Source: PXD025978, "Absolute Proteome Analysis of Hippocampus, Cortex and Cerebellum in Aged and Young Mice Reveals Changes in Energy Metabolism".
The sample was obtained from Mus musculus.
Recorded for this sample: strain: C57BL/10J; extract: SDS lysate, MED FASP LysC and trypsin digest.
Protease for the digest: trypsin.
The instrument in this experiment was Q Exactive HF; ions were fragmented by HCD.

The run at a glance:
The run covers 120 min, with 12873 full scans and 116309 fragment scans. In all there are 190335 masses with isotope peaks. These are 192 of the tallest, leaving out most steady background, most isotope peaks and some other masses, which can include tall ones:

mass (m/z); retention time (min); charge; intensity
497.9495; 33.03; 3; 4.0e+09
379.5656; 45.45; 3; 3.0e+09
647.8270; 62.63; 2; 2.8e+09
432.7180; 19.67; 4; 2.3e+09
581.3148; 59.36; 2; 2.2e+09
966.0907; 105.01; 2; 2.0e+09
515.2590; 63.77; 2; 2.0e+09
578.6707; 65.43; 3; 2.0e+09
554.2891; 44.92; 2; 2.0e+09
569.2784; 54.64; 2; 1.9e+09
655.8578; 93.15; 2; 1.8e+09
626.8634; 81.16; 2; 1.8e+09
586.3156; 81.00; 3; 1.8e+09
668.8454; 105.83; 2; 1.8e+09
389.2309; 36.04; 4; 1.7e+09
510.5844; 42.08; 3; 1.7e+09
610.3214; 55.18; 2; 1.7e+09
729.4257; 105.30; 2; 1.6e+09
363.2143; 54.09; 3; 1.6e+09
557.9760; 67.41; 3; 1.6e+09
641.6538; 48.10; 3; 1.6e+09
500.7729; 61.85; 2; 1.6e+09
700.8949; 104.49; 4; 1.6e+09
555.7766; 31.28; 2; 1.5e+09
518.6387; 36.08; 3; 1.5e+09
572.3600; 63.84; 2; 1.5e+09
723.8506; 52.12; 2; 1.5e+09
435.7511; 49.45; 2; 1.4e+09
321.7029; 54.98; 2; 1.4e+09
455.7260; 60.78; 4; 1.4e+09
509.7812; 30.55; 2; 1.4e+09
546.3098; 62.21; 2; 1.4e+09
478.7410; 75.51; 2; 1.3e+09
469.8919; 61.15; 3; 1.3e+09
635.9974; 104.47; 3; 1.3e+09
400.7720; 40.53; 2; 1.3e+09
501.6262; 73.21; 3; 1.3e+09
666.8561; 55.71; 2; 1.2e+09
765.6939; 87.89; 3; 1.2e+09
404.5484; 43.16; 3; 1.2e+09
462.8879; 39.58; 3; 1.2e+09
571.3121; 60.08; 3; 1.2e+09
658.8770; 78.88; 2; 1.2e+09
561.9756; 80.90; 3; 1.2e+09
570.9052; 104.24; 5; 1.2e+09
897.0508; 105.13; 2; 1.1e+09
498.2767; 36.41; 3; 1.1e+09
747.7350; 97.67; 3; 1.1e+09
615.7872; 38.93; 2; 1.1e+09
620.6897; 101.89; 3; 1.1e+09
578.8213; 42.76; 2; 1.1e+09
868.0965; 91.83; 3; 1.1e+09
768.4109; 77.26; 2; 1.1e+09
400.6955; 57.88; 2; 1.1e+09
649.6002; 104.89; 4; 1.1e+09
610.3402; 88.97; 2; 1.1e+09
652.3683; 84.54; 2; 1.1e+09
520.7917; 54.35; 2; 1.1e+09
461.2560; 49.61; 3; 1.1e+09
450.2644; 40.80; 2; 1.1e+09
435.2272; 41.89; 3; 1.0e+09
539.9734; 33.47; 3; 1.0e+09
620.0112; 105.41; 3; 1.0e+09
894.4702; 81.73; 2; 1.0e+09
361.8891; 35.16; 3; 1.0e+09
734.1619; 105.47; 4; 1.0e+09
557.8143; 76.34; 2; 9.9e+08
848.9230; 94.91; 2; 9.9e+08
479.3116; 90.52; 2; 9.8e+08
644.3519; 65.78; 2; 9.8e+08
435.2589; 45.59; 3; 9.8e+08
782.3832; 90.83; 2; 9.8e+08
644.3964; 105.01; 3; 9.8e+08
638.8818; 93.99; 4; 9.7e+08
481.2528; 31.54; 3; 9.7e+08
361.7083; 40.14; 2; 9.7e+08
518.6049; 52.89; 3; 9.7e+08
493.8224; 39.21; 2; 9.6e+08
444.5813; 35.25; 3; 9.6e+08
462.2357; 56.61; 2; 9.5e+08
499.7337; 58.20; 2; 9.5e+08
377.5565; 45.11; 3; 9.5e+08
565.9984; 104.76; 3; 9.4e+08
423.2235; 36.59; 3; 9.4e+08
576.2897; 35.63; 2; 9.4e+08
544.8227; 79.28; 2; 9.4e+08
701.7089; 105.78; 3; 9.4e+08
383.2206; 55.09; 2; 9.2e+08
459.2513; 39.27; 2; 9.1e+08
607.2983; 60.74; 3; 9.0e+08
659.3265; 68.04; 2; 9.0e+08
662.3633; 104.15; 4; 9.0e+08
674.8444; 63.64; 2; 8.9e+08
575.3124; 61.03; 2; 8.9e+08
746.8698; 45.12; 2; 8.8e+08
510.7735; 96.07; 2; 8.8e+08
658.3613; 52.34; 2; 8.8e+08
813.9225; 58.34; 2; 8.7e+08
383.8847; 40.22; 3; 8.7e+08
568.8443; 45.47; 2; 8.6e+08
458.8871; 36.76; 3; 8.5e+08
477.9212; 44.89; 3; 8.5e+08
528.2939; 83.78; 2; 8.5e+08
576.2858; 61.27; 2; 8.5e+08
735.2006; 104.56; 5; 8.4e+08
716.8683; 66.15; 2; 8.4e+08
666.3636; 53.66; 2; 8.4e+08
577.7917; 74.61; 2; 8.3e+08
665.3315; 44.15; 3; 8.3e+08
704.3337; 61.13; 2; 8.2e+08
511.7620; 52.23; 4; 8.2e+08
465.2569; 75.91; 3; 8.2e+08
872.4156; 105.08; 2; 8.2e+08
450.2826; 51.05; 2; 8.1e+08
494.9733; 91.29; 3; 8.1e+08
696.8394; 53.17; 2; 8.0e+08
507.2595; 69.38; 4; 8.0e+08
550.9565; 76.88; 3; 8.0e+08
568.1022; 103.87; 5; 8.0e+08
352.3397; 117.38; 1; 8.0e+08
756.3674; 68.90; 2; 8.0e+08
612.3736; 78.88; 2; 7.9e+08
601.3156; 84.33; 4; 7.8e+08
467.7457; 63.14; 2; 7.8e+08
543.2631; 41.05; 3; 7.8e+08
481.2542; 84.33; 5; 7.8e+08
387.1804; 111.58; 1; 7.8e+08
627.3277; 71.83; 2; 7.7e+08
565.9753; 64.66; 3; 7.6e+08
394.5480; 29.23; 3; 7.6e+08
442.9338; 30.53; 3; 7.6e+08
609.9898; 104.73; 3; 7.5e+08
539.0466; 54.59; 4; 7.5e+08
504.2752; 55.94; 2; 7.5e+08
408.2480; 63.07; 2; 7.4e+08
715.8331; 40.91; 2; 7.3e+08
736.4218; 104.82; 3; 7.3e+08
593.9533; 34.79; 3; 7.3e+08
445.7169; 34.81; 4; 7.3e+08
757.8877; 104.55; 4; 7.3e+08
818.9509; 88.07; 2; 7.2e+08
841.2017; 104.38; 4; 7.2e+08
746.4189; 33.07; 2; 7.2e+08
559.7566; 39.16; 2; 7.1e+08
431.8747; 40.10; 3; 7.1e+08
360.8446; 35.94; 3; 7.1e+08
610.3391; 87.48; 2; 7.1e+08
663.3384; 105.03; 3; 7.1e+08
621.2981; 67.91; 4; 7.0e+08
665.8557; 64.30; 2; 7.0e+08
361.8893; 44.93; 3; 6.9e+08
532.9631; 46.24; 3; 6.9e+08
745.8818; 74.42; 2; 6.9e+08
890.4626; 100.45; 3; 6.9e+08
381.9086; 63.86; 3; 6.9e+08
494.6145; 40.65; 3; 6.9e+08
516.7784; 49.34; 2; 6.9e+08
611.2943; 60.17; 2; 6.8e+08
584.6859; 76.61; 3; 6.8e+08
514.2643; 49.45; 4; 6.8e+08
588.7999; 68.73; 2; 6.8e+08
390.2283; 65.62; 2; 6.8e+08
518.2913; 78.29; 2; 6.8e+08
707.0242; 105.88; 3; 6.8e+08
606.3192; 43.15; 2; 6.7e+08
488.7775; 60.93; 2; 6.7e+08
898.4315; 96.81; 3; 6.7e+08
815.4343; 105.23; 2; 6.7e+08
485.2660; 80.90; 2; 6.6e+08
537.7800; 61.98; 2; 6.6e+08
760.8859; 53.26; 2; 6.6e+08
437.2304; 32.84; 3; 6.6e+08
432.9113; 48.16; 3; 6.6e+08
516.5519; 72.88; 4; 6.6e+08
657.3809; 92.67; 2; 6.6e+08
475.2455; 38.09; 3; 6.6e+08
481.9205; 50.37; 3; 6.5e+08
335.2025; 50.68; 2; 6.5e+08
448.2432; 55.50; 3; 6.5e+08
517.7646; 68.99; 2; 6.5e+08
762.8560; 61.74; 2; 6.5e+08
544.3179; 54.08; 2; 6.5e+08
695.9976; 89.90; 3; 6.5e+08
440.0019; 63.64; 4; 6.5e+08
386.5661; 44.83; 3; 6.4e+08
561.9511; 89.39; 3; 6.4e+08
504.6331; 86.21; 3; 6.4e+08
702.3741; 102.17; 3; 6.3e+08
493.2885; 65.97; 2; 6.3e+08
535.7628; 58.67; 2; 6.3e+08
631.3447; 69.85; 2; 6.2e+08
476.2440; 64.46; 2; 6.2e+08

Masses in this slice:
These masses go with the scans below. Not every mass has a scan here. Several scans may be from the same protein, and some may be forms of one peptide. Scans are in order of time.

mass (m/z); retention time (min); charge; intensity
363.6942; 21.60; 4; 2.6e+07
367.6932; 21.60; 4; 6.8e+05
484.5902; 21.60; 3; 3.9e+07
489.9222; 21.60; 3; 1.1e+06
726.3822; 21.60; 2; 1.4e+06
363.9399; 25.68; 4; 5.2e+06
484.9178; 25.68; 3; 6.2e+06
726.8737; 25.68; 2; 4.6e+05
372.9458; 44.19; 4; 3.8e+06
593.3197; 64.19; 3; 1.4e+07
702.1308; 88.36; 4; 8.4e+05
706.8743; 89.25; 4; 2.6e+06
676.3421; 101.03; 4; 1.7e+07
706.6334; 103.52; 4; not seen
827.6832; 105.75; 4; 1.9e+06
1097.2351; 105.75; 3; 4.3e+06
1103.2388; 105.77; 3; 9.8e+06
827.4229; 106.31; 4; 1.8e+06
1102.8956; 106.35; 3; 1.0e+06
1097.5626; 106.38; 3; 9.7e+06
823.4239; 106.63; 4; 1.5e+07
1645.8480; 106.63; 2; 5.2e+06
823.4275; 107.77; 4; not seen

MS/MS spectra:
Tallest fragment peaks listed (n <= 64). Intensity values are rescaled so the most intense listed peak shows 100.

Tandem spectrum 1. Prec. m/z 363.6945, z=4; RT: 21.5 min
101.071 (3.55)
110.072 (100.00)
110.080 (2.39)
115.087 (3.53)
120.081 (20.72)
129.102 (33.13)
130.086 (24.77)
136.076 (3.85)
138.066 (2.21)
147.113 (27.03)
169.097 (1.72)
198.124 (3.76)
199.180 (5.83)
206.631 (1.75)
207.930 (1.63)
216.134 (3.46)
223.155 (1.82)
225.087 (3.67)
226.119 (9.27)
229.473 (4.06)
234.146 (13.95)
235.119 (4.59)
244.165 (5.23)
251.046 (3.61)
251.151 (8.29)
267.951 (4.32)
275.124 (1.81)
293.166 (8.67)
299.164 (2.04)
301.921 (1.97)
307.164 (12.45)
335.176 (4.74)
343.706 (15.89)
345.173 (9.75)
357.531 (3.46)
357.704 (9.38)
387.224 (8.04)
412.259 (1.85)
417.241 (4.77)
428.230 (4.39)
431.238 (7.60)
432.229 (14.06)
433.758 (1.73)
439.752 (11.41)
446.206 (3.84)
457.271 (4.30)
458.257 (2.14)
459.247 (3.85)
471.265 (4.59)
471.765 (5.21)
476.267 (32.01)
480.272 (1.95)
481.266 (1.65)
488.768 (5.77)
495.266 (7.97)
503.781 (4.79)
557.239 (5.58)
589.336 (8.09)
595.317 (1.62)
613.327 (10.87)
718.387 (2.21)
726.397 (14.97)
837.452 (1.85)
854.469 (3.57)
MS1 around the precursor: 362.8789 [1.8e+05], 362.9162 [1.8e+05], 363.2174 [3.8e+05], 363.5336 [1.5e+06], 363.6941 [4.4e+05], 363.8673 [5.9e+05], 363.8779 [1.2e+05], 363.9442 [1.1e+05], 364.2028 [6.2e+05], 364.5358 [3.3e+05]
Candidates:
#1 TRRNSVFQQGMK (probable)
Assignments:
mz,ion
147.113,y1
335.176,y3
357.704,b6(2+)
431.238,b7(2+)
495.266,b8(2+)
129.102,y1-H2O
130.086,y1-NH3
446.206,y4-NH3
299.164,b5-H2O(2+)
101.071,immonium Q
120.081,immonium F

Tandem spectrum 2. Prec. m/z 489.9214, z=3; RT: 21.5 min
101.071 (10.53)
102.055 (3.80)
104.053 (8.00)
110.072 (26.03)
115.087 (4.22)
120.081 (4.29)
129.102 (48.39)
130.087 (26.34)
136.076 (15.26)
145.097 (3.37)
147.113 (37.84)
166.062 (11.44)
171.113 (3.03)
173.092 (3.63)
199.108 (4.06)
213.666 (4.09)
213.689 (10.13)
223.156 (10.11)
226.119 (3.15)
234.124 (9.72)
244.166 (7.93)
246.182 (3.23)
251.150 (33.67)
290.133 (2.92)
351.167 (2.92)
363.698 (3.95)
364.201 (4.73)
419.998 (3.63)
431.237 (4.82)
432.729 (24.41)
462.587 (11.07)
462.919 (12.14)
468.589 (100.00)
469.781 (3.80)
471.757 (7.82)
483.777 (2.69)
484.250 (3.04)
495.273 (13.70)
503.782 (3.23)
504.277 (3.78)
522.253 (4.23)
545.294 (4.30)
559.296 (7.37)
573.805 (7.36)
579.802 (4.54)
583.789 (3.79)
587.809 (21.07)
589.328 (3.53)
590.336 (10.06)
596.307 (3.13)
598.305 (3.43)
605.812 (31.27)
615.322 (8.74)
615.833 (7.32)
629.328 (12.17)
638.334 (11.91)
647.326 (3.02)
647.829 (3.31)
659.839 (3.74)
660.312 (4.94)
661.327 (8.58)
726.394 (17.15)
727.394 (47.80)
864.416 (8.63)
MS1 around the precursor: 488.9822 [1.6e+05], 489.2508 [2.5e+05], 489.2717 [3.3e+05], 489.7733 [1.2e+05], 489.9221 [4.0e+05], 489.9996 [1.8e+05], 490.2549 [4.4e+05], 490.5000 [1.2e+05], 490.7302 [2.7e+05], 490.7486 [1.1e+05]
Relative to scan 1, the neutral mass is about 15.99 Da heavier. Recurring here: that scan's b7(2+), b8(2+) and y1. Moved by the same mass: that scan's y3 to 351.167.
Candidates:
#1 TRRNSVFQQGM[Oxidation]K (secure)
Assignments:
mz,ion
147.113,y1
351.167,y3
605.812,y10(2+)
615.322,b5
431.237,b7(2+)
495.273,b8(2+)
559.296,b9(2+)
587.809,b10(2+)
661.327,b11(2+)
129.102,y1-H2O
130.087,y1-NH3
573.805,y10-CH4SO(2+)
598.305,b5-NH3
468.589,precursor-CH4SO(3+)
484.250,precursor-NH3(3+)
101.071,immonium Q
104.053,immonium M
120.081,immonium F

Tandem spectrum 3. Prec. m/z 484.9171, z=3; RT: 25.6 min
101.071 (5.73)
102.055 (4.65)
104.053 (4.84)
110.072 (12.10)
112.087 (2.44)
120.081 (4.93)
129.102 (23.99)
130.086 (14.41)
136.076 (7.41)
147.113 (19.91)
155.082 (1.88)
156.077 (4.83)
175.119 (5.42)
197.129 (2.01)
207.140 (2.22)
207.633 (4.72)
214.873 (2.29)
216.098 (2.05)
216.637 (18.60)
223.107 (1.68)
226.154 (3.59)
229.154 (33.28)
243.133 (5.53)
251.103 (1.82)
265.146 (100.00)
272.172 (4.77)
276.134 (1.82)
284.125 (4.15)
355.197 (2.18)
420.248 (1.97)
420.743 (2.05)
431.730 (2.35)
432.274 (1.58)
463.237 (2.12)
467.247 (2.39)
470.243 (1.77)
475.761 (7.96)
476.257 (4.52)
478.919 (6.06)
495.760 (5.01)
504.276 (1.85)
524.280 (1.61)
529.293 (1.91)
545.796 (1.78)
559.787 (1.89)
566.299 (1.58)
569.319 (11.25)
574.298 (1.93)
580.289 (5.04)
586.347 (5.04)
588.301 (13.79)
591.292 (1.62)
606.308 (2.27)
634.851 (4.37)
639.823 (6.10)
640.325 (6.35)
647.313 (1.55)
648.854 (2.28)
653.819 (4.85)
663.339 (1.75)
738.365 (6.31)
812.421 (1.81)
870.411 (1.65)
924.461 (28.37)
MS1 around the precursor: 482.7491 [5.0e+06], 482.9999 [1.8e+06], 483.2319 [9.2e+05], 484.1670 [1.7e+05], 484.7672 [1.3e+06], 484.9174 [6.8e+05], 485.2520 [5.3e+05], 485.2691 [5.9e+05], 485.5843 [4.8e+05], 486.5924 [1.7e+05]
Relative to scan 1, the neutral mass is about 0.98 Da heavier. Shared peaks include that scan's y1. Shifted by that mass, divided by the ion's charge: that scan's b7(2+) to 431.730, b8(2+) to 495.760.
Candidates:
#1 TRRN[Deamidated]SVFQQGMK (secure)
Assignments:
mz,ion
147.113,y1
463.237,y4
591.292,y5
738.365,y6
924.461,y8
207.633,b3(2+)
265.146,b4(2+)
431.730,b7(2+)
495.760,b8(2+)
559.787,b9(2+)
588.301,b10(2+)
653.819,b11(2+)
129.102,y1-H2O
130.086,y1-NH3
478.919,precursor-H2O(3+)
276.134,internal FQ
101.071,immonium Q
104.053,immonium M
112.087,immonium R-NH3
120.081,immonium F

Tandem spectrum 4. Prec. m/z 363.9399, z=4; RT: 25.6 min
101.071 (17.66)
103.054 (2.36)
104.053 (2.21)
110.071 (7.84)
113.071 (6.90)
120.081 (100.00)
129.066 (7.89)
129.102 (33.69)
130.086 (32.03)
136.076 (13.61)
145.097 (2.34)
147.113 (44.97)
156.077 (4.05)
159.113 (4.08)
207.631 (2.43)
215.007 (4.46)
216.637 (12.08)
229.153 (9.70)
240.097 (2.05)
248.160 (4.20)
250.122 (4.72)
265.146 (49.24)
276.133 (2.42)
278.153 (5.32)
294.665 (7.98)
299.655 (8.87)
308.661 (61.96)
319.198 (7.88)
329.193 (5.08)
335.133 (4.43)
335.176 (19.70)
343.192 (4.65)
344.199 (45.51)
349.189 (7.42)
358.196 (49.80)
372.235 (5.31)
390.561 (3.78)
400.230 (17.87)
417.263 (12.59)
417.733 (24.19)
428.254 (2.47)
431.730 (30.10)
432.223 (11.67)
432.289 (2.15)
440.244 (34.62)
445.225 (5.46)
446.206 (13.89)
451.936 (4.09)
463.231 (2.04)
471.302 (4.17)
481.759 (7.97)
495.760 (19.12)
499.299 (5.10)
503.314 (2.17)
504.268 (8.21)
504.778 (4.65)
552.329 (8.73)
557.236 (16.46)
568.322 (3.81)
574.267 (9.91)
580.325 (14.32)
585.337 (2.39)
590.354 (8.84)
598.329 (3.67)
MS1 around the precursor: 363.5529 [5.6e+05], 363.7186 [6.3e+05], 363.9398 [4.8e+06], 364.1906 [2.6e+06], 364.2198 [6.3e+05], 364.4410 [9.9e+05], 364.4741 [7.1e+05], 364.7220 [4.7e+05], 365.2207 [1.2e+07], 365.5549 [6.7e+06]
The same neutral mass as scan 3, in a different charge state and at about the same time. Recurring here: that scan's b3(2+), b4(2+), b7(2+), b8(2+), y1 and y4.
Candidates:
#1 TRRN[Deamidated]SVFQQGMK (secure)
Assignments:
mz,ion
147.113,y1
278.153,y2
335.176,y3
463.231,y4
207.631,b3(2+)
265.146,b4(2+)
308.661,b5(2+)
358.196,b6(2+)
431.730,b7(2+)
495.760,b8(2+)
129.102,y1-H2O
130.086,y1-NH3
445.225,y4-H2O
446.206,y4-NH3
574.267,y5-NH3
299.655,b5-H2O(2+)
349.189,b6-H2O(2+)
276.133,internal FQ
101.071,immonium Q
104.053,immonium M
120.081,immonium F

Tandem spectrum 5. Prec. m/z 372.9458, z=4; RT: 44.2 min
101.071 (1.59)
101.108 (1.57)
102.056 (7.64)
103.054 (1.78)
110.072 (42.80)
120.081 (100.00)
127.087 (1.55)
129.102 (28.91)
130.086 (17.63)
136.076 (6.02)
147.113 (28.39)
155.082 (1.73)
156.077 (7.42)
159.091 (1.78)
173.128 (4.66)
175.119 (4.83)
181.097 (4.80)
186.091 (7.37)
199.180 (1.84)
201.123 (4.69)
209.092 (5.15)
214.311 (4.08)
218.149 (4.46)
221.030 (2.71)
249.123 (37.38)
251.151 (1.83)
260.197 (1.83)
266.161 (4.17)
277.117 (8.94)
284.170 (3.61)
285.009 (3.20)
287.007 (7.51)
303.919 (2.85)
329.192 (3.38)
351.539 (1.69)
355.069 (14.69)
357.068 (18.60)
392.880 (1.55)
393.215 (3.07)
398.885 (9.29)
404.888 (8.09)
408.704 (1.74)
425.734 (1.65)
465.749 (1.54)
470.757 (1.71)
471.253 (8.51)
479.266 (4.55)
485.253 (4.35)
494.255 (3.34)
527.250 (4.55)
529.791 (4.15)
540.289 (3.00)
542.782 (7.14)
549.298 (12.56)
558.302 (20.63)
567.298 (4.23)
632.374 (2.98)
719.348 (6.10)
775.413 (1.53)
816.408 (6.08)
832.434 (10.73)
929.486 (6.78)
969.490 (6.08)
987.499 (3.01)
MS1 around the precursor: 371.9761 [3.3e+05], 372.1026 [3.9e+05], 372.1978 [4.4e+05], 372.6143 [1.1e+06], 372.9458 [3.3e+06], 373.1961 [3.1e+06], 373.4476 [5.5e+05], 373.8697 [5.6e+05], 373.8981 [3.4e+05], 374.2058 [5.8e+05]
Candidates:
#1 FEPGTQRFELHK (secure)
Assignments:
mz,ion
147.113,y1
284.170,y2
479.266,y7(2+)
529.791,y8(2+)
558.302,y9(2+)
404.888,y10(3+)
303.919,y10(4+)
277.117,b2
816.408,b7
408.704,b7(2+)
129.102,y1-H2O
130.086,y1-NH3
266.161,y2-H2O
470.757,y7-NH3(2+)
549.298,y9-H2O(2+)
249.123,a2
127.087,internal PG-CO
155.082,internal PG
251.151,internal LH
540.289,internal PGTQR
101.071,immonium Q
101.108,immonium K
102.056,immonium E
110.072,immonium H
120.081,immonium F

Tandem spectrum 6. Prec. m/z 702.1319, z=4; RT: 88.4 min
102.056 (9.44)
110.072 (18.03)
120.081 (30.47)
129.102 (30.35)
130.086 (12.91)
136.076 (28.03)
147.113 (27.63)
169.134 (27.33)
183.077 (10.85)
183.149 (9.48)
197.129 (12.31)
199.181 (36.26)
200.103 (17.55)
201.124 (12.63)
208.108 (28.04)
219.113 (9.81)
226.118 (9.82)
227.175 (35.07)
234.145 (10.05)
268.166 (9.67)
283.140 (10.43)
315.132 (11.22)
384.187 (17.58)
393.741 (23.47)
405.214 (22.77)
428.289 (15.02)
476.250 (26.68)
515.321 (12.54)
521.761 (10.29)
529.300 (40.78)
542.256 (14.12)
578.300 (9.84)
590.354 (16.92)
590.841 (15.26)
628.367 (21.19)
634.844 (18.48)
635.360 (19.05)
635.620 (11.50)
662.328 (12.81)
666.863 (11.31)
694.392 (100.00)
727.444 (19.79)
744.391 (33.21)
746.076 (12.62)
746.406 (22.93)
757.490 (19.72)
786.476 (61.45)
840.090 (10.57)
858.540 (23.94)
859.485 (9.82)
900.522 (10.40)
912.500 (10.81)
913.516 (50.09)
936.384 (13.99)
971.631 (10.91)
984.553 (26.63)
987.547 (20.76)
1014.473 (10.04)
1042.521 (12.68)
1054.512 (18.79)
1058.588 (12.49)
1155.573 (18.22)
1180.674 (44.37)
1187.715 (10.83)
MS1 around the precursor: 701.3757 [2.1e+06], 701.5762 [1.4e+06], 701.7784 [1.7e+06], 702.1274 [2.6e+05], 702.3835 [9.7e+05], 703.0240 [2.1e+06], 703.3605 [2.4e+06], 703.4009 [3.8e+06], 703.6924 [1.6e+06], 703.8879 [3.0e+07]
Candidates:
#1 LIIVEGCQRQGAIVAVTGD[Dehydrated]GVNDSPALK (outside chance)
Assignments:
mz,ion
147.113,y1
428.289,y4
515.321,y5
744.391,y7
1054.512,y11
1155.573,y12
227.175,b2
634.844,b12(2+)
129.102,y1-H2O
130.086,y1-NH3
199.181,a2
102.056,immonium E

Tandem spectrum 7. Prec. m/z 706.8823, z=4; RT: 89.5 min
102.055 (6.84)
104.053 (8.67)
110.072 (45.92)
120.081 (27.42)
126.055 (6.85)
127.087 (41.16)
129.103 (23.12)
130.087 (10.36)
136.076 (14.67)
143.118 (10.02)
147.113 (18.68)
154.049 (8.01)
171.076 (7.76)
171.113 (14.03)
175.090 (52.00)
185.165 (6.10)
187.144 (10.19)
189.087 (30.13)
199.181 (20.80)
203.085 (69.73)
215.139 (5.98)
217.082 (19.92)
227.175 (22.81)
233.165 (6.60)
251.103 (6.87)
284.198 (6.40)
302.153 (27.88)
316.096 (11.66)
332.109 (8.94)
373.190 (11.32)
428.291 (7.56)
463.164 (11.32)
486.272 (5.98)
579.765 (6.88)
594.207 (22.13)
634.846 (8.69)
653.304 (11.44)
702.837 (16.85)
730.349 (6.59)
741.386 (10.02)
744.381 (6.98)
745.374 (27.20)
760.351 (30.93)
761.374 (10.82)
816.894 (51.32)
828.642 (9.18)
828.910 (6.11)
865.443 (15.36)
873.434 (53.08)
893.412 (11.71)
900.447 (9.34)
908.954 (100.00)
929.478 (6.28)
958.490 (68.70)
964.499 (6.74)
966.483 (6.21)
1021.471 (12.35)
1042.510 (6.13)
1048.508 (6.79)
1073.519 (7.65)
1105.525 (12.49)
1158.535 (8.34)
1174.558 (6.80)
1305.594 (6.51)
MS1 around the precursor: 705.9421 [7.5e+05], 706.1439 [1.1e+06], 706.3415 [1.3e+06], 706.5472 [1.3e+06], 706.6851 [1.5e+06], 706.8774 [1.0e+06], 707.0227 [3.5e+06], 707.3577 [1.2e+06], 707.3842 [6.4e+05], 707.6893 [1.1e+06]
Candidates:
#1 LIIVEGCQRQGAIVAVTGDGVN[Deamidated]DSPALK (favoured)
Assignments:
mz,ion
147.113,y1
428.291,y4
745.374,y7
373.190,y7(2+)
1073.519,y11
1174.558,y12
227.175,b2
634.846,b12(2+)
129.103,y1-H2O
130.087,y1-NH3
199.181,a2
102.055,immonium E

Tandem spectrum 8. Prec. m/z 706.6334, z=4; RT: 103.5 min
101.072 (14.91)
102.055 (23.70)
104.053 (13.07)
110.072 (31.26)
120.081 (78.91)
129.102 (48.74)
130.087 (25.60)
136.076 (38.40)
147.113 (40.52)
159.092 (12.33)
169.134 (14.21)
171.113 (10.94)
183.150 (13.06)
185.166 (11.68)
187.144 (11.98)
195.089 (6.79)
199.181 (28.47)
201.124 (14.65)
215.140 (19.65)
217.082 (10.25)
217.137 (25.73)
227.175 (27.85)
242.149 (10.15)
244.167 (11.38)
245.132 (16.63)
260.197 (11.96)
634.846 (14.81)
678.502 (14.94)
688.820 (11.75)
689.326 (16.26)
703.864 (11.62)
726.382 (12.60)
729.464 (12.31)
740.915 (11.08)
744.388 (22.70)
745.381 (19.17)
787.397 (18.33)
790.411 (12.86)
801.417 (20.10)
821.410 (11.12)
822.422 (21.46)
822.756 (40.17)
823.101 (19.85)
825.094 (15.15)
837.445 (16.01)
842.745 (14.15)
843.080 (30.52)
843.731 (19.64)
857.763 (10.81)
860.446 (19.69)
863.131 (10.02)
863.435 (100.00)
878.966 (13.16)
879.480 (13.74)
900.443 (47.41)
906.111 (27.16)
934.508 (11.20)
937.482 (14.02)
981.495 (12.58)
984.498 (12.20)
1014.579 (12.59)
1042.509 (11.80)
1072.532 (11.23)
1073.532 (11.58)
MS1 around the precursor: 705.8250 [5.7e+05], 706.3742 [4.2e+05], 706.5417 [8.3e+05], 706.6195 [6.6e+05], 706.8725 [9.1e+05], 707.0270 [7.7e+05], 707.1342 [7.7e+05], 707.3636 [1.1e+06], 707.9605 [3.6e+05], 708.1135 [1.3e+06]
Candidates:
#1 LIIVEGCQRQGAIVAVTGDGVNDSPALK (probable)
Assignments:
mz,ion
147.113,y1
260.197,y2
744.388,y7
1072.532,y11
227.175,b2
634.846,b12(2+)
740.915,b14(2+)
129.102,y1-H2O
130.087,y1-NH3
726.382,y7-H2O
199.181,a2
101.072,immonium Q
102.055,immonium E
1073.532,y11 isotope

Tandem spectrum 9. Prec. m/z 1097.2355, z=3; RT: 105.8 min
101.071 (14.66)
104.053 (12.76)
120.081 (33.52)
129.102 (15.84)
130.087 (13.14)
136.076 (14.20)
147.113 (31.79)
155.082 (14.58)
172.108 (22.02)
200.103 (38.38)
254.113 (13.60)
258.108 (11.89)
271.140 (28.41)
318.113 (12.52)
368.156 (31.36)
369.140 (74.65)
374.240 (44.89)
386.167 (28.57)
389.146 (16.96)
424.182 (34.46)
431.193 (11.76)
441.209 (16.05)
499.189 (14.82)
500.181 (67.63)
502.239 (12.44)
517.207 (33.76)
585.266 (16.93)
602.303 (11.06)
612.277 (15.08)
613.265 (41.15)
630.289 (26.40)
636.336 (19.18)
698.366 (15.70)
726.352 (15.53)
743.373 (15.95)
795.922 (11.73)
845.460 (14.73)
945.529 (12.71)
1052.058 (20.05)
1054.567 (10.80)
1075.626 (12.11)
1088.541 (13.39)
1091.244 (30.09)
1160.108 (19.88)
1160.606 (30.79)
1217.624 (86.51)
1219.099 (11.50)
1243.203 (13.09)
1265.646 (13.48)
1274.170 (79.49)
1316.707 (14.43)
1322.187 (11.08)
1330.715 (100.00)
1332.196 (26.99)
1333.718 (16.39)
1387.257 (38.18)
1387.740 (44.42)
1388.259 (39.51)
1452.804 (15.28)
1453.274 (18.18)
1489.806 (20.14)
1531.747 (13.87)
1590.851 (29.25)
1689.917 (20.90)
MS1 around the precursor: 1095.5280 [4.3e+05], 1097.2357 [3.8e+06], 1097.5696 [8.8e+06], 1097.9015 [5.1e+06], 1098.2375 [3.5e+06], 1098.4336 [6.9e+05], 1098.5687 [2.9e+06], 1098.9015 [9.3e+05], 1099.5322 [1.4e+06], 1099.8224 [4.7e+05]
Candidates:
#1 QAADMILLDD[Dehydrated]NFASIVTGVEEGRLIFDNLK (favoured)
#2 QAADMILLD[Dehydrated]DNFASIVTGVEEGRLIFDNLK (outside chance)
The site of the modification is ambiguous.
Assignments, taking the likeliest candidate:
mz,ion
147.113,y1
374.240,y3
636.336,y5
1075.626,y9
1333.718,y11
1489.806,y13
1590.851,y14
795.922,y14(2+)
1689.917,y15
845.460,y15(2+)
945.529,y17(2+)
1054.567,y19(2+)
1160.108,y21(2+)
1217.624,y22(2+)
1274.170,y23(2+)
1330.715,y24(2+)
1387.257,y25(2+)
200.103,b2
271.140,b3
386.167,b4
517.207,b5
630.289,b6
743.373,b7
129.102,y1-H2O
130.087,y1-NH3
1316.707,y11-NH3
1265.646,y23-NH3(2+)
1322.187,y24-NH3(2+)
254.113,b3-NH3
368.156,b4-H2O
369.140,b4-NH3
499.189,b5-H2O
500.181,b5-NH3
612.277,b6-H2O
613.265,b6-NH3
726.352,b7-NH3
101.071,a1
172.108,a2
1091.244,precursor-H2O(3+)
258.108,internal AAD
318.113,internal ADM
389.146,internal AADM
431.193,internal ADMI
104.053,immonium M
120.081,immonium F
1160.606,y21(2+) isotope

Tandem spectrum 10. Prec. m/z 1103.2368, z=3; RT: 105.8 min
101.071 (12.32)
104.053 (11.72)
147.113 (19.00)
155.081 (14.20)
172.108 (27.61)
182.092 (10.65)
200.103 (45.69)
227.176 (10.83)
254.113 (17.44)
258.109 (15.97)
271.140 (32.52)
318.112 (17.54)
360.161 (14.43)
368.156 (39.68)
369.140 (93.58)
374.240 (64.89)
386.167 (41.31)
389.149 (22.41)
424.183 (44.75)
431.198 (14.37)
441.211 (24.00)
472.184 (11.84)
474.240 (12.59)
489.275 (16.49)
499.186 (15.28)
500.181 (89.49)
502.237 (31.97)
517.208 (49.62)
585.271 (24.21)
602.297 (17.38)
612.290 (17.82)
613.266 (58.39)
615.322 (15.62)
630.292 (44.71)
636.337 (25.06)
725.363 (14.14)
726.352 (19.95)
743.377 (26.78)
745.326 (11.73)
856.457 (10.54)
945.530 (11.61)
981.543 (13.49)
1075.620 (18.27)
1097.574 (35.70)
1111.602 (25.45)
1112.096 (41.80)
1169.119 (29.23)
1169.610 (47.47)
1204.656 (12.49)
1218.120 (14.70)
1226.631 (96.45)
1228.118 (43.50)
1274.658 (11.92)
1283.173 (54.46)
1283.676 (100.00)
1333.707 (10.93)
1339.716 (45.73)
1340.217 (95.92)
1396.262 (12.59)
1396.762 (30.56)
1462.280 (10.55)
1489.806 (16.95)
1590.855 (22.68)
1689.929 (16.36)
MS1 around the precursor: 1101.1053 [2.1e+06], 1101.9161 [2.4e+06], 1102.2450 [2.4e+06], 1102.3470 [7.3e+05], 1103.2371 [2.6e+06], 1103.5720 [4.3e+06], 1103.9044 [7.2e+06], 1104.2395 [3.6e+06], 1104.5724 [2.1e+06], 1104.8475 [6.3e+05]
Candidates:
#1 QAADMILLDDNFASIVTGVEEGRLIFDNLK (secure)
Assignments:
mz,ion
147.113,y1
374.240,y3
489.275,y4
636.337,y5
1075.620,y9
1204.656,y10
1333.707,y11
1489.806,y13
1590.855,y14
1689.929,y15
945.530,y17(2+)
1111.602,y20(2+)
1169.119,y21(2+)
1226.631,y22(2+)
1283.173,y23(2+)
1339.716,y24(2+)
1396.262,y25(2+)
200.103,b2
271.140,b3
386.167,b4
517.208,b5
630.292,b6
743.377,b7
856.457,b8
1218.120,y22-NH3(2+)
1274.658,y23-NH3(2+)
182.092,b2-H2O
254.113,b3-NH3
368.156,b4-H2O
369.140,b4-NH3
500.181,b5-NH3
612.290,b6-H2O
613.266,b6-NH3
725.363,b7-H2O
726.352,b7-NH3
101.071,a1
172.108,a2
602.297,a6
1097.574,precursor-NH3(3+)
227.176,internal IL
258.109,internal AAD
318.112,internal ADM
360.161,internal DMI
389.149,internal AADM
431.198,internal ADMI
104.053,immonium M
1112.096,y20(2+) isotope
1283.676,y23(2+) isotope
1340.217,y24(2+) isotope
1396.762,y25(2+) isotope

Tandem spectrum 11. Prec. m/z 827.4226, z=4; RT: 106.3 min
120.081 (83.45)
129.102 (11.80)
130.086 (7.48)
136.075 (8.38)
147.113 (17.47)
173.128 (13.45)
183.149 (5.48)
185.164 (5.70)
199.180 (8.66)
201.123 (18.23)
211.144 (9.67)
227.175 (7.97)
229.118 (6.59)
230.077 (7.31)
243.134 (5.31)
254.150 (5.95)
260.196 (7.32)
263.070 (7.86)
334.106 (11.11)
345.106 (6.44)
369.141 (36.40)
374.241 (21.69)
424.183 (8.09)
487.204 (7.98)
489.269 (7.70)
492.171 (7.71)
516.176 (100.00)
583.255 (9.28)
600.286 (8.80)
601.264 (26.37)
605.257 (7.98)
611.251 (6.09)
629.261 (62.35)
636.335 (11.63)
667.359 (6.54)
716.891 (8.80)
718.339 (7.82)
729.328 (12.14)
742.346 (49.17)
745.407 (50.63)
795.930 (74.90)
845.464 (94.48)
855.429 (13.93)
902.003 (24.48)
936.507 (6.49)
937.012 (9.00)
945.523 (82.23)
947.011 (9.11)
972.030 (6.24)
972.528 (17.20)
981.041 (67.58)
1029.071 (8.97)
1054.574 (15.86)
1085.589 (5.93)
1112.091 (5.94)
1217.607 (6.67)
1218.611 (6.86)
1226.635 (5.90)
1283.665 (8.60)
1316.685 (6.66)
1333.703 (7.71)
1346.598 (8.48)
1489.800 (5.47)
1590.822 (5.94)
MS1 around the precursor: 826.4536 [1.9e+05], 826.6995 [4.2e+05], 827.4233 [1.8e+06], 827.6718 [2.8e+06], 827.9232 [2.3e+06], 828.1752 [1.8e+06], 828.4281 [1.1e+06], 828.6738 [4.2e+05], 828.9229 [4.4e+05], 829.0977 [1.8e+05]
Relative to scan 10, this peptide measures about 1.03 Da lighter. Recurring here: that scan's y1, y3, y4, y5, y11, y13, y17(2+) and y22(2+). Moved by the same mass: scan 10's b5 to 516.176, b6 to 629.261, b7 to 742.346, b8 to 855.429.
Candidates:
#1 [Gln->pyro-Glu]-QAADM[Oxidation]ILLDDNFASIVTGVEEGRLIFDNLK (secure)
Assignments:
mz,ion
147.113,y1
260.196,y2
374.241,y3
489.269,y4
636.335,y5
1333.703,y11
667.359,y11(2+)
716.891,y12(2+)
1489.800,y13
745.407,y13(2+)
795.930,y14(2+)
845.464,y15(2+)
902.003,y16(2+)
945.523,y17(2+)
981.041,y18(2+)
1054.574,y19(2+)
1226.635,y22(2+)
369.141,b4
516.176,b5
629.261,b6
742.346,b7
855.429,b8
1346.598,b12
129.102,y1-H2O
130.086,y1-NH3
1316.685,y11-NH3
936.507,y17-H2O(2+)
937.012,y17-NH3(2+)
972.030,y18-H2O(2+)
972.528,y18-NH3(2+)
1217.607,y22-H2O(2+)
611.251,b6-H2O
601.264,a6
173.128,internal SI-CO
199.180,internal IL-CO
201.123,internal SI
227.175,internal IL
229.118,internal LD
230.077,internal DN
263.070,internal DM[Oxidation]
334.106,internal ADM[Oxidation]
345.106,internal DDN
492.171,internal DDNF
120.081,immonium F

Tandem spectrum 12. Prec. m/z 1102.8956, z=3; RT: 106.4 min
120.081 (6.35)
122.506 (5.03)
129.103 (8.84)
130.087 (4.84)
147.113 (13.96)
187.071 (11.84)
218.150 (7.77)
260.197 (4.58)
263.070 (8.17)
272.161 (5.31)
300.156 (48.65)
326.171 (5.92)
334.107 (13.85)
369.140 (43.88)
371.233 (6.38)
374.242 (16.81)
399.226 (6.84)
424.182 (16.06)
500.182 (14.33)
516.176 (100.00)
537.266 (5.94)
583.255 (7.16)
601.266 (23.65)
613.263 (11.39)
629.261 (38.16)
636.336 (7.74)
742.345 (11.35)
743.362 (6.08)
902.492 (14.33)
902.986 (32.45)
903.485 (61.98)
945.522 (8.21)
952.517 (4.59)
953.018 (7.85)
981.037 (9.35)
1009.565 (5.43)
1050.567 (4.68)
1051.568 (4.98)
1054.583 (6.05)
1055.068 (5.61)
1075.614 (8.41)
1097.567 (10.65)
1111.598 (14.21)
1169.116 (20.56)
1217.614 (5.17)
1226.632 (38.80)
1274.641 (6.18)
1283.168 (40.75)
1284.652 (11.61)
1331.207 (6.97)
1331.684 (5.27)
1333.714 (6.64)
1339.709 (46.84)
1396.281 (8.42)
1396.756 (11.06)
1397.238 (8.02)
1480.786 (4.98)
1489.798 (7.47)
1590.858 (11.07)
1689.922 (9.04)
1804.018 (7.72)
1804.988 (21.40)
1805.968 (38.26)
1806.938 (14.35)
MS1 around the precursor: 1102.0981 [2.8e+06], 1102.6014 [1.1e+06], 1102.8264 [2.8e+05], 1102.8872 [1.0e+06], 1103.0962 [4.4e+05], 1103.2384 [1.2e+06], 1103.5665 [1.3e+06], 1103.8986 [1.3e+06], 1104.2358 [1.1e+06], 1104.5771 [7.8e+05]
The same neutral mass as scan 11, in a different charge state and at about the same time. The peaks in common include scan 11's y3, y5, y11, y13, y17(2+), y18(2+), y19(2+) and y22(2+).
Candidates:
#1 [Gln->pyro-Glu]-QAADM[Oxidation]ILLDDNFASIVTGVEEGRLIFDNLK (secure)
Assignments:
mz,ion
147.113,y1
260.197,y2
374.242,y3
636.336,y5
1333.714,y11
1489.798,y13
1590.858,y14
1689.922,y15
945.522,y17(2+)
981.037,y18(2+)
1054.583,y19(2+)
1111.598,y20(2+)
1169.116,y21(2+)
1226.632,y22(2+)
1283.168,y23(2+)
1339.709,y24(2+)
369.140,b4
516.176,b5
629.261,b6
742.345,b7
129.103,y1-H2O
130.087,y1-NH3
1217.614,y22-H2O(2+)
1274.641,y23-NH3(2+)
1331.207,y24-NH3(2+)
601.266,a6
187.071,internal AD
263.070,internal DM[Oxidation]
272.161,internal ASI
334.107,internal ADM[Oxidation]
120.081,immonium F

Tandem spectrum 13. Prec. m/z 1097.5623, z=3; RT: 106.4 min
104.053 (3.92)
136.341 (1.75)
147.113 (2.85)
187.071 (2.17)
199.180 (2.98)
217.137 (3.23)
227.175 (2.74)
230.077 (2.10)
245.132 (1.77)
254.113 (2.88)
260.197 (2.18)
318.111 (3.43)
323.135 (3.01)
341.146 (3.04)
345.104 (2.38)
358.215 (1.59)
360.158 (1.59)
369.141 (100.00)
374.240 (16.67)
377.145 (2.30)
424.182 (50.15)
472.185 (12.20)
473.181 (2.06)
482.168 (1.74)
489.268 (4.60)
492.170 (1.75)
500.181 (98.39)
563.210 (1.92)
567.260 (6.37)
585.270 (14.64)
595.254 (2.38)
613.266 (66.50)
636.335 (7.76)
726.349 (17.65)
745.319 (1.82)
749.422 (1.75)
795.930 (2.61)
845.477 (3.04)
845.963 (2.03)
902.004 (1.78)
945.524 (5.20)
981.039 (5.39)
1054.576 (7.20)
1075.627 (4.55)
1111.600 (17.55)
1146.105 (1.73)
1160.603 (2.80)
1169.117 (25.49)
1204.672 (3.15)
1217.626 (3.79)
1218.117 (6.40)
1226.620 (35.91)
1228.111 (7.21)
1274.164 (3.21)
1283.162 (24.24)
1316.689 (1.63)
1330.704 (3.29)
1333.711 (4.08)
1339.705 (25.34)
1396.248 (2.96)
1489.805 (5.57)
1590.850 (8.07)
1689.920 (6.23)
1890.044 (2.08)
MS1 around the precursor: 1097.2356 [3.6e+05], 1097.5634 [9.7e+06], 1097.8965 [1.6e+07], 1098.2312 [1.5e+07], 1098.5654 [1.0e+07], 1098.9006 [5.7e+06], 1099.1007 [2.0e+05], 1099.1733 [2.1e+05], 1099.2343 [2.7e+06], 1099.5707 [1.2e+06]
Compared with scan 11, the neutral mass is about 16.00 Da lighter. The peaks in common include that scan's y11, y13, y14(2+), y16(2+), y17(2+), y18(2+), y19(2+) and y22(2+). Shifted by that mass: that scan's b5 to 500.181, b6 to 613.266, b7 to 726.349.
Candidates:
#1 [Gln->pyro-Glu]-QAADMILLDDNFASIVTGVEEGRLIFDNLK (secure)
Assignments:
mz,ion
147.113,y1
260.197,y2
374.240,y3
489.268,y4
636.335,y5
749.422,y6
1075.627,y9
1204.672,y10
1333.711,y11
1489.805,y13
1590.850,y14
795.930,y14(2+)
1689.920,y15
902.004,y16(2+)
1890.044,y17
945.524,y17(2+)
981.039,y18(2+)
1054.576,y19(2+)
1111.600,y20(2+)
1169.117,y21(2+)
1226.620,y22(2+)
1283.162,y23(2+)
1339.705,y24(2+)
1396.248,y25(2+)
254.113,b3
369.141,b4
500.181,b5
613.266,b6
726.349,b7
1316.689,y11-NH3
1160.603,y21-NH3(2+)
1217.626,y22-H2O(2+)
1218.117,y22-NH3(2+)
1274.164,y23-H2O(2+)
1330.704,y24-H2O(2+)
482.168,b5-H2O
595.254,b6-H2O
341.146,a4
472.185,a5
585.270,a6
187.071,internal AD
199.180,internal IL-CO
217.137,internal MI-CO
227.175,internal IL
230.077,internal DN
245.132,internal MI
318.111,internal ADM
345.104,internal DDN
358.215,internal MIL
360.158,internal DMI
377.145,internal DNF
492.170,internal DDNF
104.053,immonium M

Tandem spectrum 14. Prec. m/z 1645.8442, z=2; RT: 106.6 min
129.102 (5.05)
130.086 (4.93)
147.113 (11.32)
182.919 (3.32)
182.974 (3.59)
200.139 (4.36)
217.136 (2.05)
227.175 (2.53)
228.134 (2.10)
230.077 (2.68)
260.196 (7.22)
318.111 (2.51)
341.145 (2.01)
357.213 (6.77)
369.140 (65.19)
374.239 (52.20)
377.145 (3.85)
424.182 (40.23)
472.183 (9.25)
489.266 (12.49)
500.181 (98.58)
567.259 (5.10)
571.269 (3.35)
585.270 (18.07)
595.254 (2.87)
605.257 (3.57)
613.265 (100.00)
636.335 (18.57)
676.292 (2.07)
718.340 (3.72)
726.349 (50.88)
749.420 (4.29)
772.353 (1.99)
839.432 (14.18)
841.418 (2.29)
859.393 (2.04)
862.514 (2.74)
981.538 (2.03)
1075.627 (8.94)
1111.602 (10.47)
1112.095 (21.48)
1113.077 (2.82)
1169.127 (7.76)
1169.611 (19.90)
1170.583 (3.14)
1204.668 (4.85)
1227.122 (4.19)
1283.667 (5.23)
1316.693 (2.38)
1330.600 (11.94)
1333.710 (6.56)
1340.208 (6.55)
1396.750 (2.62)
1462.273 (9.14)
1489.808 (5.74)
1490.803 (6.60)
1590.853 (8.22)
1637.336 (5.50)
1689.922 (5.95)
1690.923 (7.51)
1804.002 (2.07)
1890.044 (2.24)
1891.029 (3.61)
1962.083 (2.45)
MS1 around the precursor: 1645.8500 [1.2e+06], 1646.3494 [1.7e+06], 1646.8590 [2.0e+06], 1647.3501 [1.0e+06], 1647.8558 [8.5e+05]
Same neutral mass as scan 13, in a different charge state and at about the same time. Recurring here: that scan's y9, y10, y11, y13, y14, y15, y17 and y20(2+).
Candidates:
#1 [Gln->pyro-Glu]-QAADMILLDDNFASIVTGVEEGRLIFDNLK (secure)
Assignments:
mz,ion
147.113,y1
260.196,y2
374.239,y3
489.266,y4
636.335,y5
749.420,y6
1075.627,y9
1204.668,y10
1333.710,y11
1489.808,y13
1590.853,y14
1689.922,y15
1890.044,y17
1111.602,y20(2+)
369.140,b4
500.181,b5
613.265,b6
726.349,b7
839.432,b8
1330.600,b12
129.102,y1-H2O
130.086,y1-NH3
357.213,y3-NH3
1316.693,y11-NH3
595.254,b6-H2O
341.145,a4
472.183,a5
585.270,a6
1637.336,precursor-NH3(2+)
200.139,internal NL-CO
227.175,internal IL
228.134,internal NL
230.077,internal DN
318.111,internal ADM
377.145,internal DNF
1112.095,y20(2+) isotope
1490.803,y13 isotope
1690.923,y15 isotope

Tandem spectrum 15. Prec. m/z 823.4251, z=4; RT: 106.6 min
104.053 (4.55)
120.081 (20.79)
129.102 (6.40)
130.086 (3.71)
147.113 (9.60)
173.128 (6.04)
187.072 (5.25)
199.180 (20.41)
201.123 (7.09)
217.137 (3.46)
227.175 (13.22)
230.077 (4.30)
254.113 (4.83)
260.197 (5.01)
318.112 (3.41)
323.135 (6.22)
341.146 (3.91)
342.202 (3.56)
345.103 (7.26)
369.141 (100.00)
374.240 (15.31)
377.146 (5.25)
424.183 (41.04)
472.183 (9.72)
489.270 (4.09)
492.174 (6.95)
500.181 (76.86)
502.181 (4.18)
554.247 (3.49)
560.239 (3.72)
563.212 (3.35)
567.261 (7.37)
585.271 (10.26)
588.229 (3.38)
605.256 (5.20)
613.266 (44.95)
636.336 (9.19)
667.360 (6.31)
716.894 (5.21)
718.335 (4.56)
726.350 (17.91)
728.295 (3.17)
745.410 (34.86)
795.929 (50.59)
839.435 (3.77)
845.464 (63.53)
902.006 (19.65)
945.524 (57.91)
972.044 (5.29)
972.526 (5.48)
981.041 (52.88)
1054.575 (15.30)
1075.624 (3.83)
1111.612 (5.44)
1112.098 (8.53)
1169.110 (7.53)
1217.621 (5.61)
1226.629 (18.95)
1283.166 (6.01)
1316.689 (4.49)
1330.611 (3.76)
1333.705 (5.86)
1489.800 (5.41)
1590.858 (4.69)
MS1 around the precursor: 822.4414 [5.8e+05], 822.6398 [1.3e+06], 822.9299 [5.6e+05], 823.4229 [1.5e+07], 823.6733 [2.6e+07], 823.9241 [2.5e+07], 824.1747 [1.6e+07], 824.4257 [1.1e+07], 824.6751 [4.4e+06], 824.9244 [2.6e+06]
Same neutral mass as scan 14, at another charge and at about the same time. The peaks in common include that scan's y2, y3, y4, y5, y9, y11, y13 and y14.
Candidates:
#1 [Gln->pyro-Glu]-QAADMILLDDNFASIVTGVEEGRLIFDNLK (secure)
Assignments:
mz,ion
147.113,y1
260.197,y2
374.240,y3
489.270,y4
636.336,y5
1075.624,y9
1333.705,y11
667.360,y11(2+)
716.894,y12(2+)
1489.800,y13
745.410,y13(2+)
1590.858,y14
795.929,y14(2+)
845.464,y15(2+)
902.006,y16(2+)
945.524,y17(2+)
981.041,y18(2+)
1054.575,y19(2+)
1169.110,y21(2+)
1226.629,y22(2+)
1283.166,y23(2+)
254.113,b3
369.141,b4
500.181,b5
613.266,b6
726.350,b7
839.435,b8
1330.611,b12
129.102,y1-H2O
130.086,y1-NH3
1316.689,y11-NH3
972.044,y18-H2O(2+)
972.526,y18-NH3(2+)
1217.621,y22-H2O(2+)
341.146,a4
472.183,a5
585.271,a6
173.128,internal SI-CO
187.072,internal AD
199.180,internal IL-CO
201.123,internal SI
227.175,internal IL
230.077,internal DN
318.112,internal ADM
342.202,internal LLD
345.103,internal DDN
377.146,internal DNF
492.174,internal DDNF
104.053,immonium M
120.081,immonium F

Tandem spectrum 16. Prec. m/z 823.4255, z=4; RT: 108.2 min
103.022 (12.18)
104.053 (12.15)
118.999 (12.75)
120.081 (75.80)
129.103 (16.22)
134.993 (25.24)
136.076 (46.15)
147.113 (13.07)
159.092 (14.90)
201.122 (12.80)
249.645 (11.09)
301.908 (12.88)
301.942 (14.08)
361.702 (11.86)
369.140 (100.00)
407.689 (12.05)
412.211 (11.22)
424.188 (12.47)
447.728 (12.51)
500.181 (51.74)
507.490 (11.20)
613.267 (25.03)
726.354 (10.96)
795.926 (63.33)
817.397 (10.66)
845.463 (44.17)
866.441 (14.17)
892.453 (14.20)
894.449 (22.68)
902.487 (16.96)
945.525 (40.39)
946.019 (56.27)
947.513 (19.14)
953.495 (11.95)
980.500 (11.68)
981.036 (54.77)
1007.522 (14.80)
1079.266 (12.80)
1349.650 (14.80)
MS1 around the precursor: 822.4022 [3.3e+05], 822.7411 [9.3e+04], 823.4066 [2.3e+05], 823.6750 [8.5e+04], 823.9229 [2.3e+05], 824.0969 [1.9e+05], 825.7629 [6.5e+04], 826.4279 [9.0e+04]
The same neutral mass as scan 14, at another charge, but 2 min later. The peaks in common include that scan's b4, b5, b6, b7 and y1.
Candidates:
#1 [Gln->pyro-Glu]-QAADMILLDDNFASIVTGVEEGRLIFDNLK (probable)
Assignments:
mz,ion
147.113,y1
795.926,y14(2+)
845.463,y15(2+)
945.525,y17(2+)
981.036,y18(2+)
369.140,b4
500.181,b5
613.267,b6
726.354,b7
129.103,y1-H2O
201.122,internal SI
104.053,immonium M
120.081,immonium F
946.019,y17(2+) isotope

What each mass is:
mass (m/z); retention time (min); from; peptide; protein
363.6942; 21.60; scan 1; TRRNSVFQQGMK; Atp1a3 (or a close relative)
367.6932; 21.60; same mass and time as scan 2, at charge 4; TRRNSVFQQGM[Oxidation]K; Atp1a3 (or a close relative)
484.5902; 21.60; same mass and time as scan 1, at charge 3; TRRNSVFQQGMK; Atp1a3 (or a close relative)
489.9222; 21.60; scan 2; TRRNSVFQQGM[Oxidation]K; Atp1a3 (or a close relative)
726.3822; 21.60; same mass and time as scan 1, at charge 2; TRRNSVFQQGMK; Atp1a3 (or a close relative)
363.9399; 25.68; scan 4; TRRN[Deamidated]SVFQQGMK; Atp1a3 (or a close relative)
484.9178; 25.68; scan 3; TRRN[Deamidated]SVFQQGMK; Atp1a3 (or a close relative)
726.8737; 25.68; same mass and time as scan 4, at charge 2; TRRN[Deamidated]SVFQQGMK; Atp1a3 (or a close relative)
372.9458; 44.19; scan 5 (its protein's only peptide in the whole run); FEPGTQRFELHK; Mob3a (or a close relative) (rests on one peptide)
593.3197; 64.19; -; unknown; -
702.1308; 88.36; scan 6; LIIVEGCQRQGAIVAVTGD[Dehydrated]GVNDSPALK (only a guess); Atp1a3 (or a close relative), if the peptide is right
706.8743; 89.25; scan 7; LIIVEGCQRQGAIVAVTGDGVN[Deamidated]DSPALK (uncertain); Atp1a3 (or a close relative), if the peptide is right
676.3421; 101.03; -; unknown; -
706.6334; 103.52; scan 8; LIIVEGCQRQGAIVAVTGDGVNDSPALK; Atp1a3 (or a close relative)
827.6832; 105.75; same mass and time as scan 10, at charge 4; QAADMILLDDNFASIVTGVEEGRLIFDNLK; Atp1a3 (or a close relative)
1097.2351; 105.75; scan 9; QAADMILLDD[Dehydrated]NFASIVTGVEEGRLIFDNLK (site uncertain); Atp1a3 (or a close relative)
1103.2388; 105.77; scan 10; QAADMILLDDNFASIVTGVEEGRLIFDNLK; Atp1a3 (or a close relative)
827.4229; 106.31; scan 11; [Gln->pyro-Glu]-QAADM[Oxidation]ILLDDNFASIVTGVEEGRLIFDNLK; Atp1a3 (or a close relative)
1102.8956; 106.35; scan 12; [Gln->pyro-Glu]-QAADM[Oxidation]ILLDDNFASIVTGVEEGRLIFDNLK; Atp1a3 (or a close relative)
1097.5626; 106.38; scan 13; [Gln->pyro-Glu]-QAADMILLDDNFASIVTGVEEGRLIFDNLK; Atp1a3 (or a close relative)
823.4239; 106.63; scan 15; [Gln->pyro-Glu]-QAADMILLDDNFASIVTGVEEGRLIFDNLK; Atp1a3 (or a close relative)
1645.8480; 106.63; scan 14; [Gln->pyro-Glu]-QAADMILLDDNFASIVTGVEEGRLIFDNLK; Atp1a3 (or a close relative)
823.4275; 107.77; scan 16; [Gln->pyro-Glu]-QAADMILLDDNFASIVTGVEEGRLIFDNLK; Atp1a3 (or a close relative)

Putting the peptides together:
- Scans 1, 2, 3, 4, 8, 9, 10, 11, 12, 13, 14, 15 and 16: 3 peptides of Sodium/potassium-transporting ATPase subunit alpha-3 (Atp1a3, Q6PIC6). These scans cover residues 689-716, 734-763 and 929-940 of its 1013 residues. Each could also come from a close relative. Scans 6 and 7 may belong here too.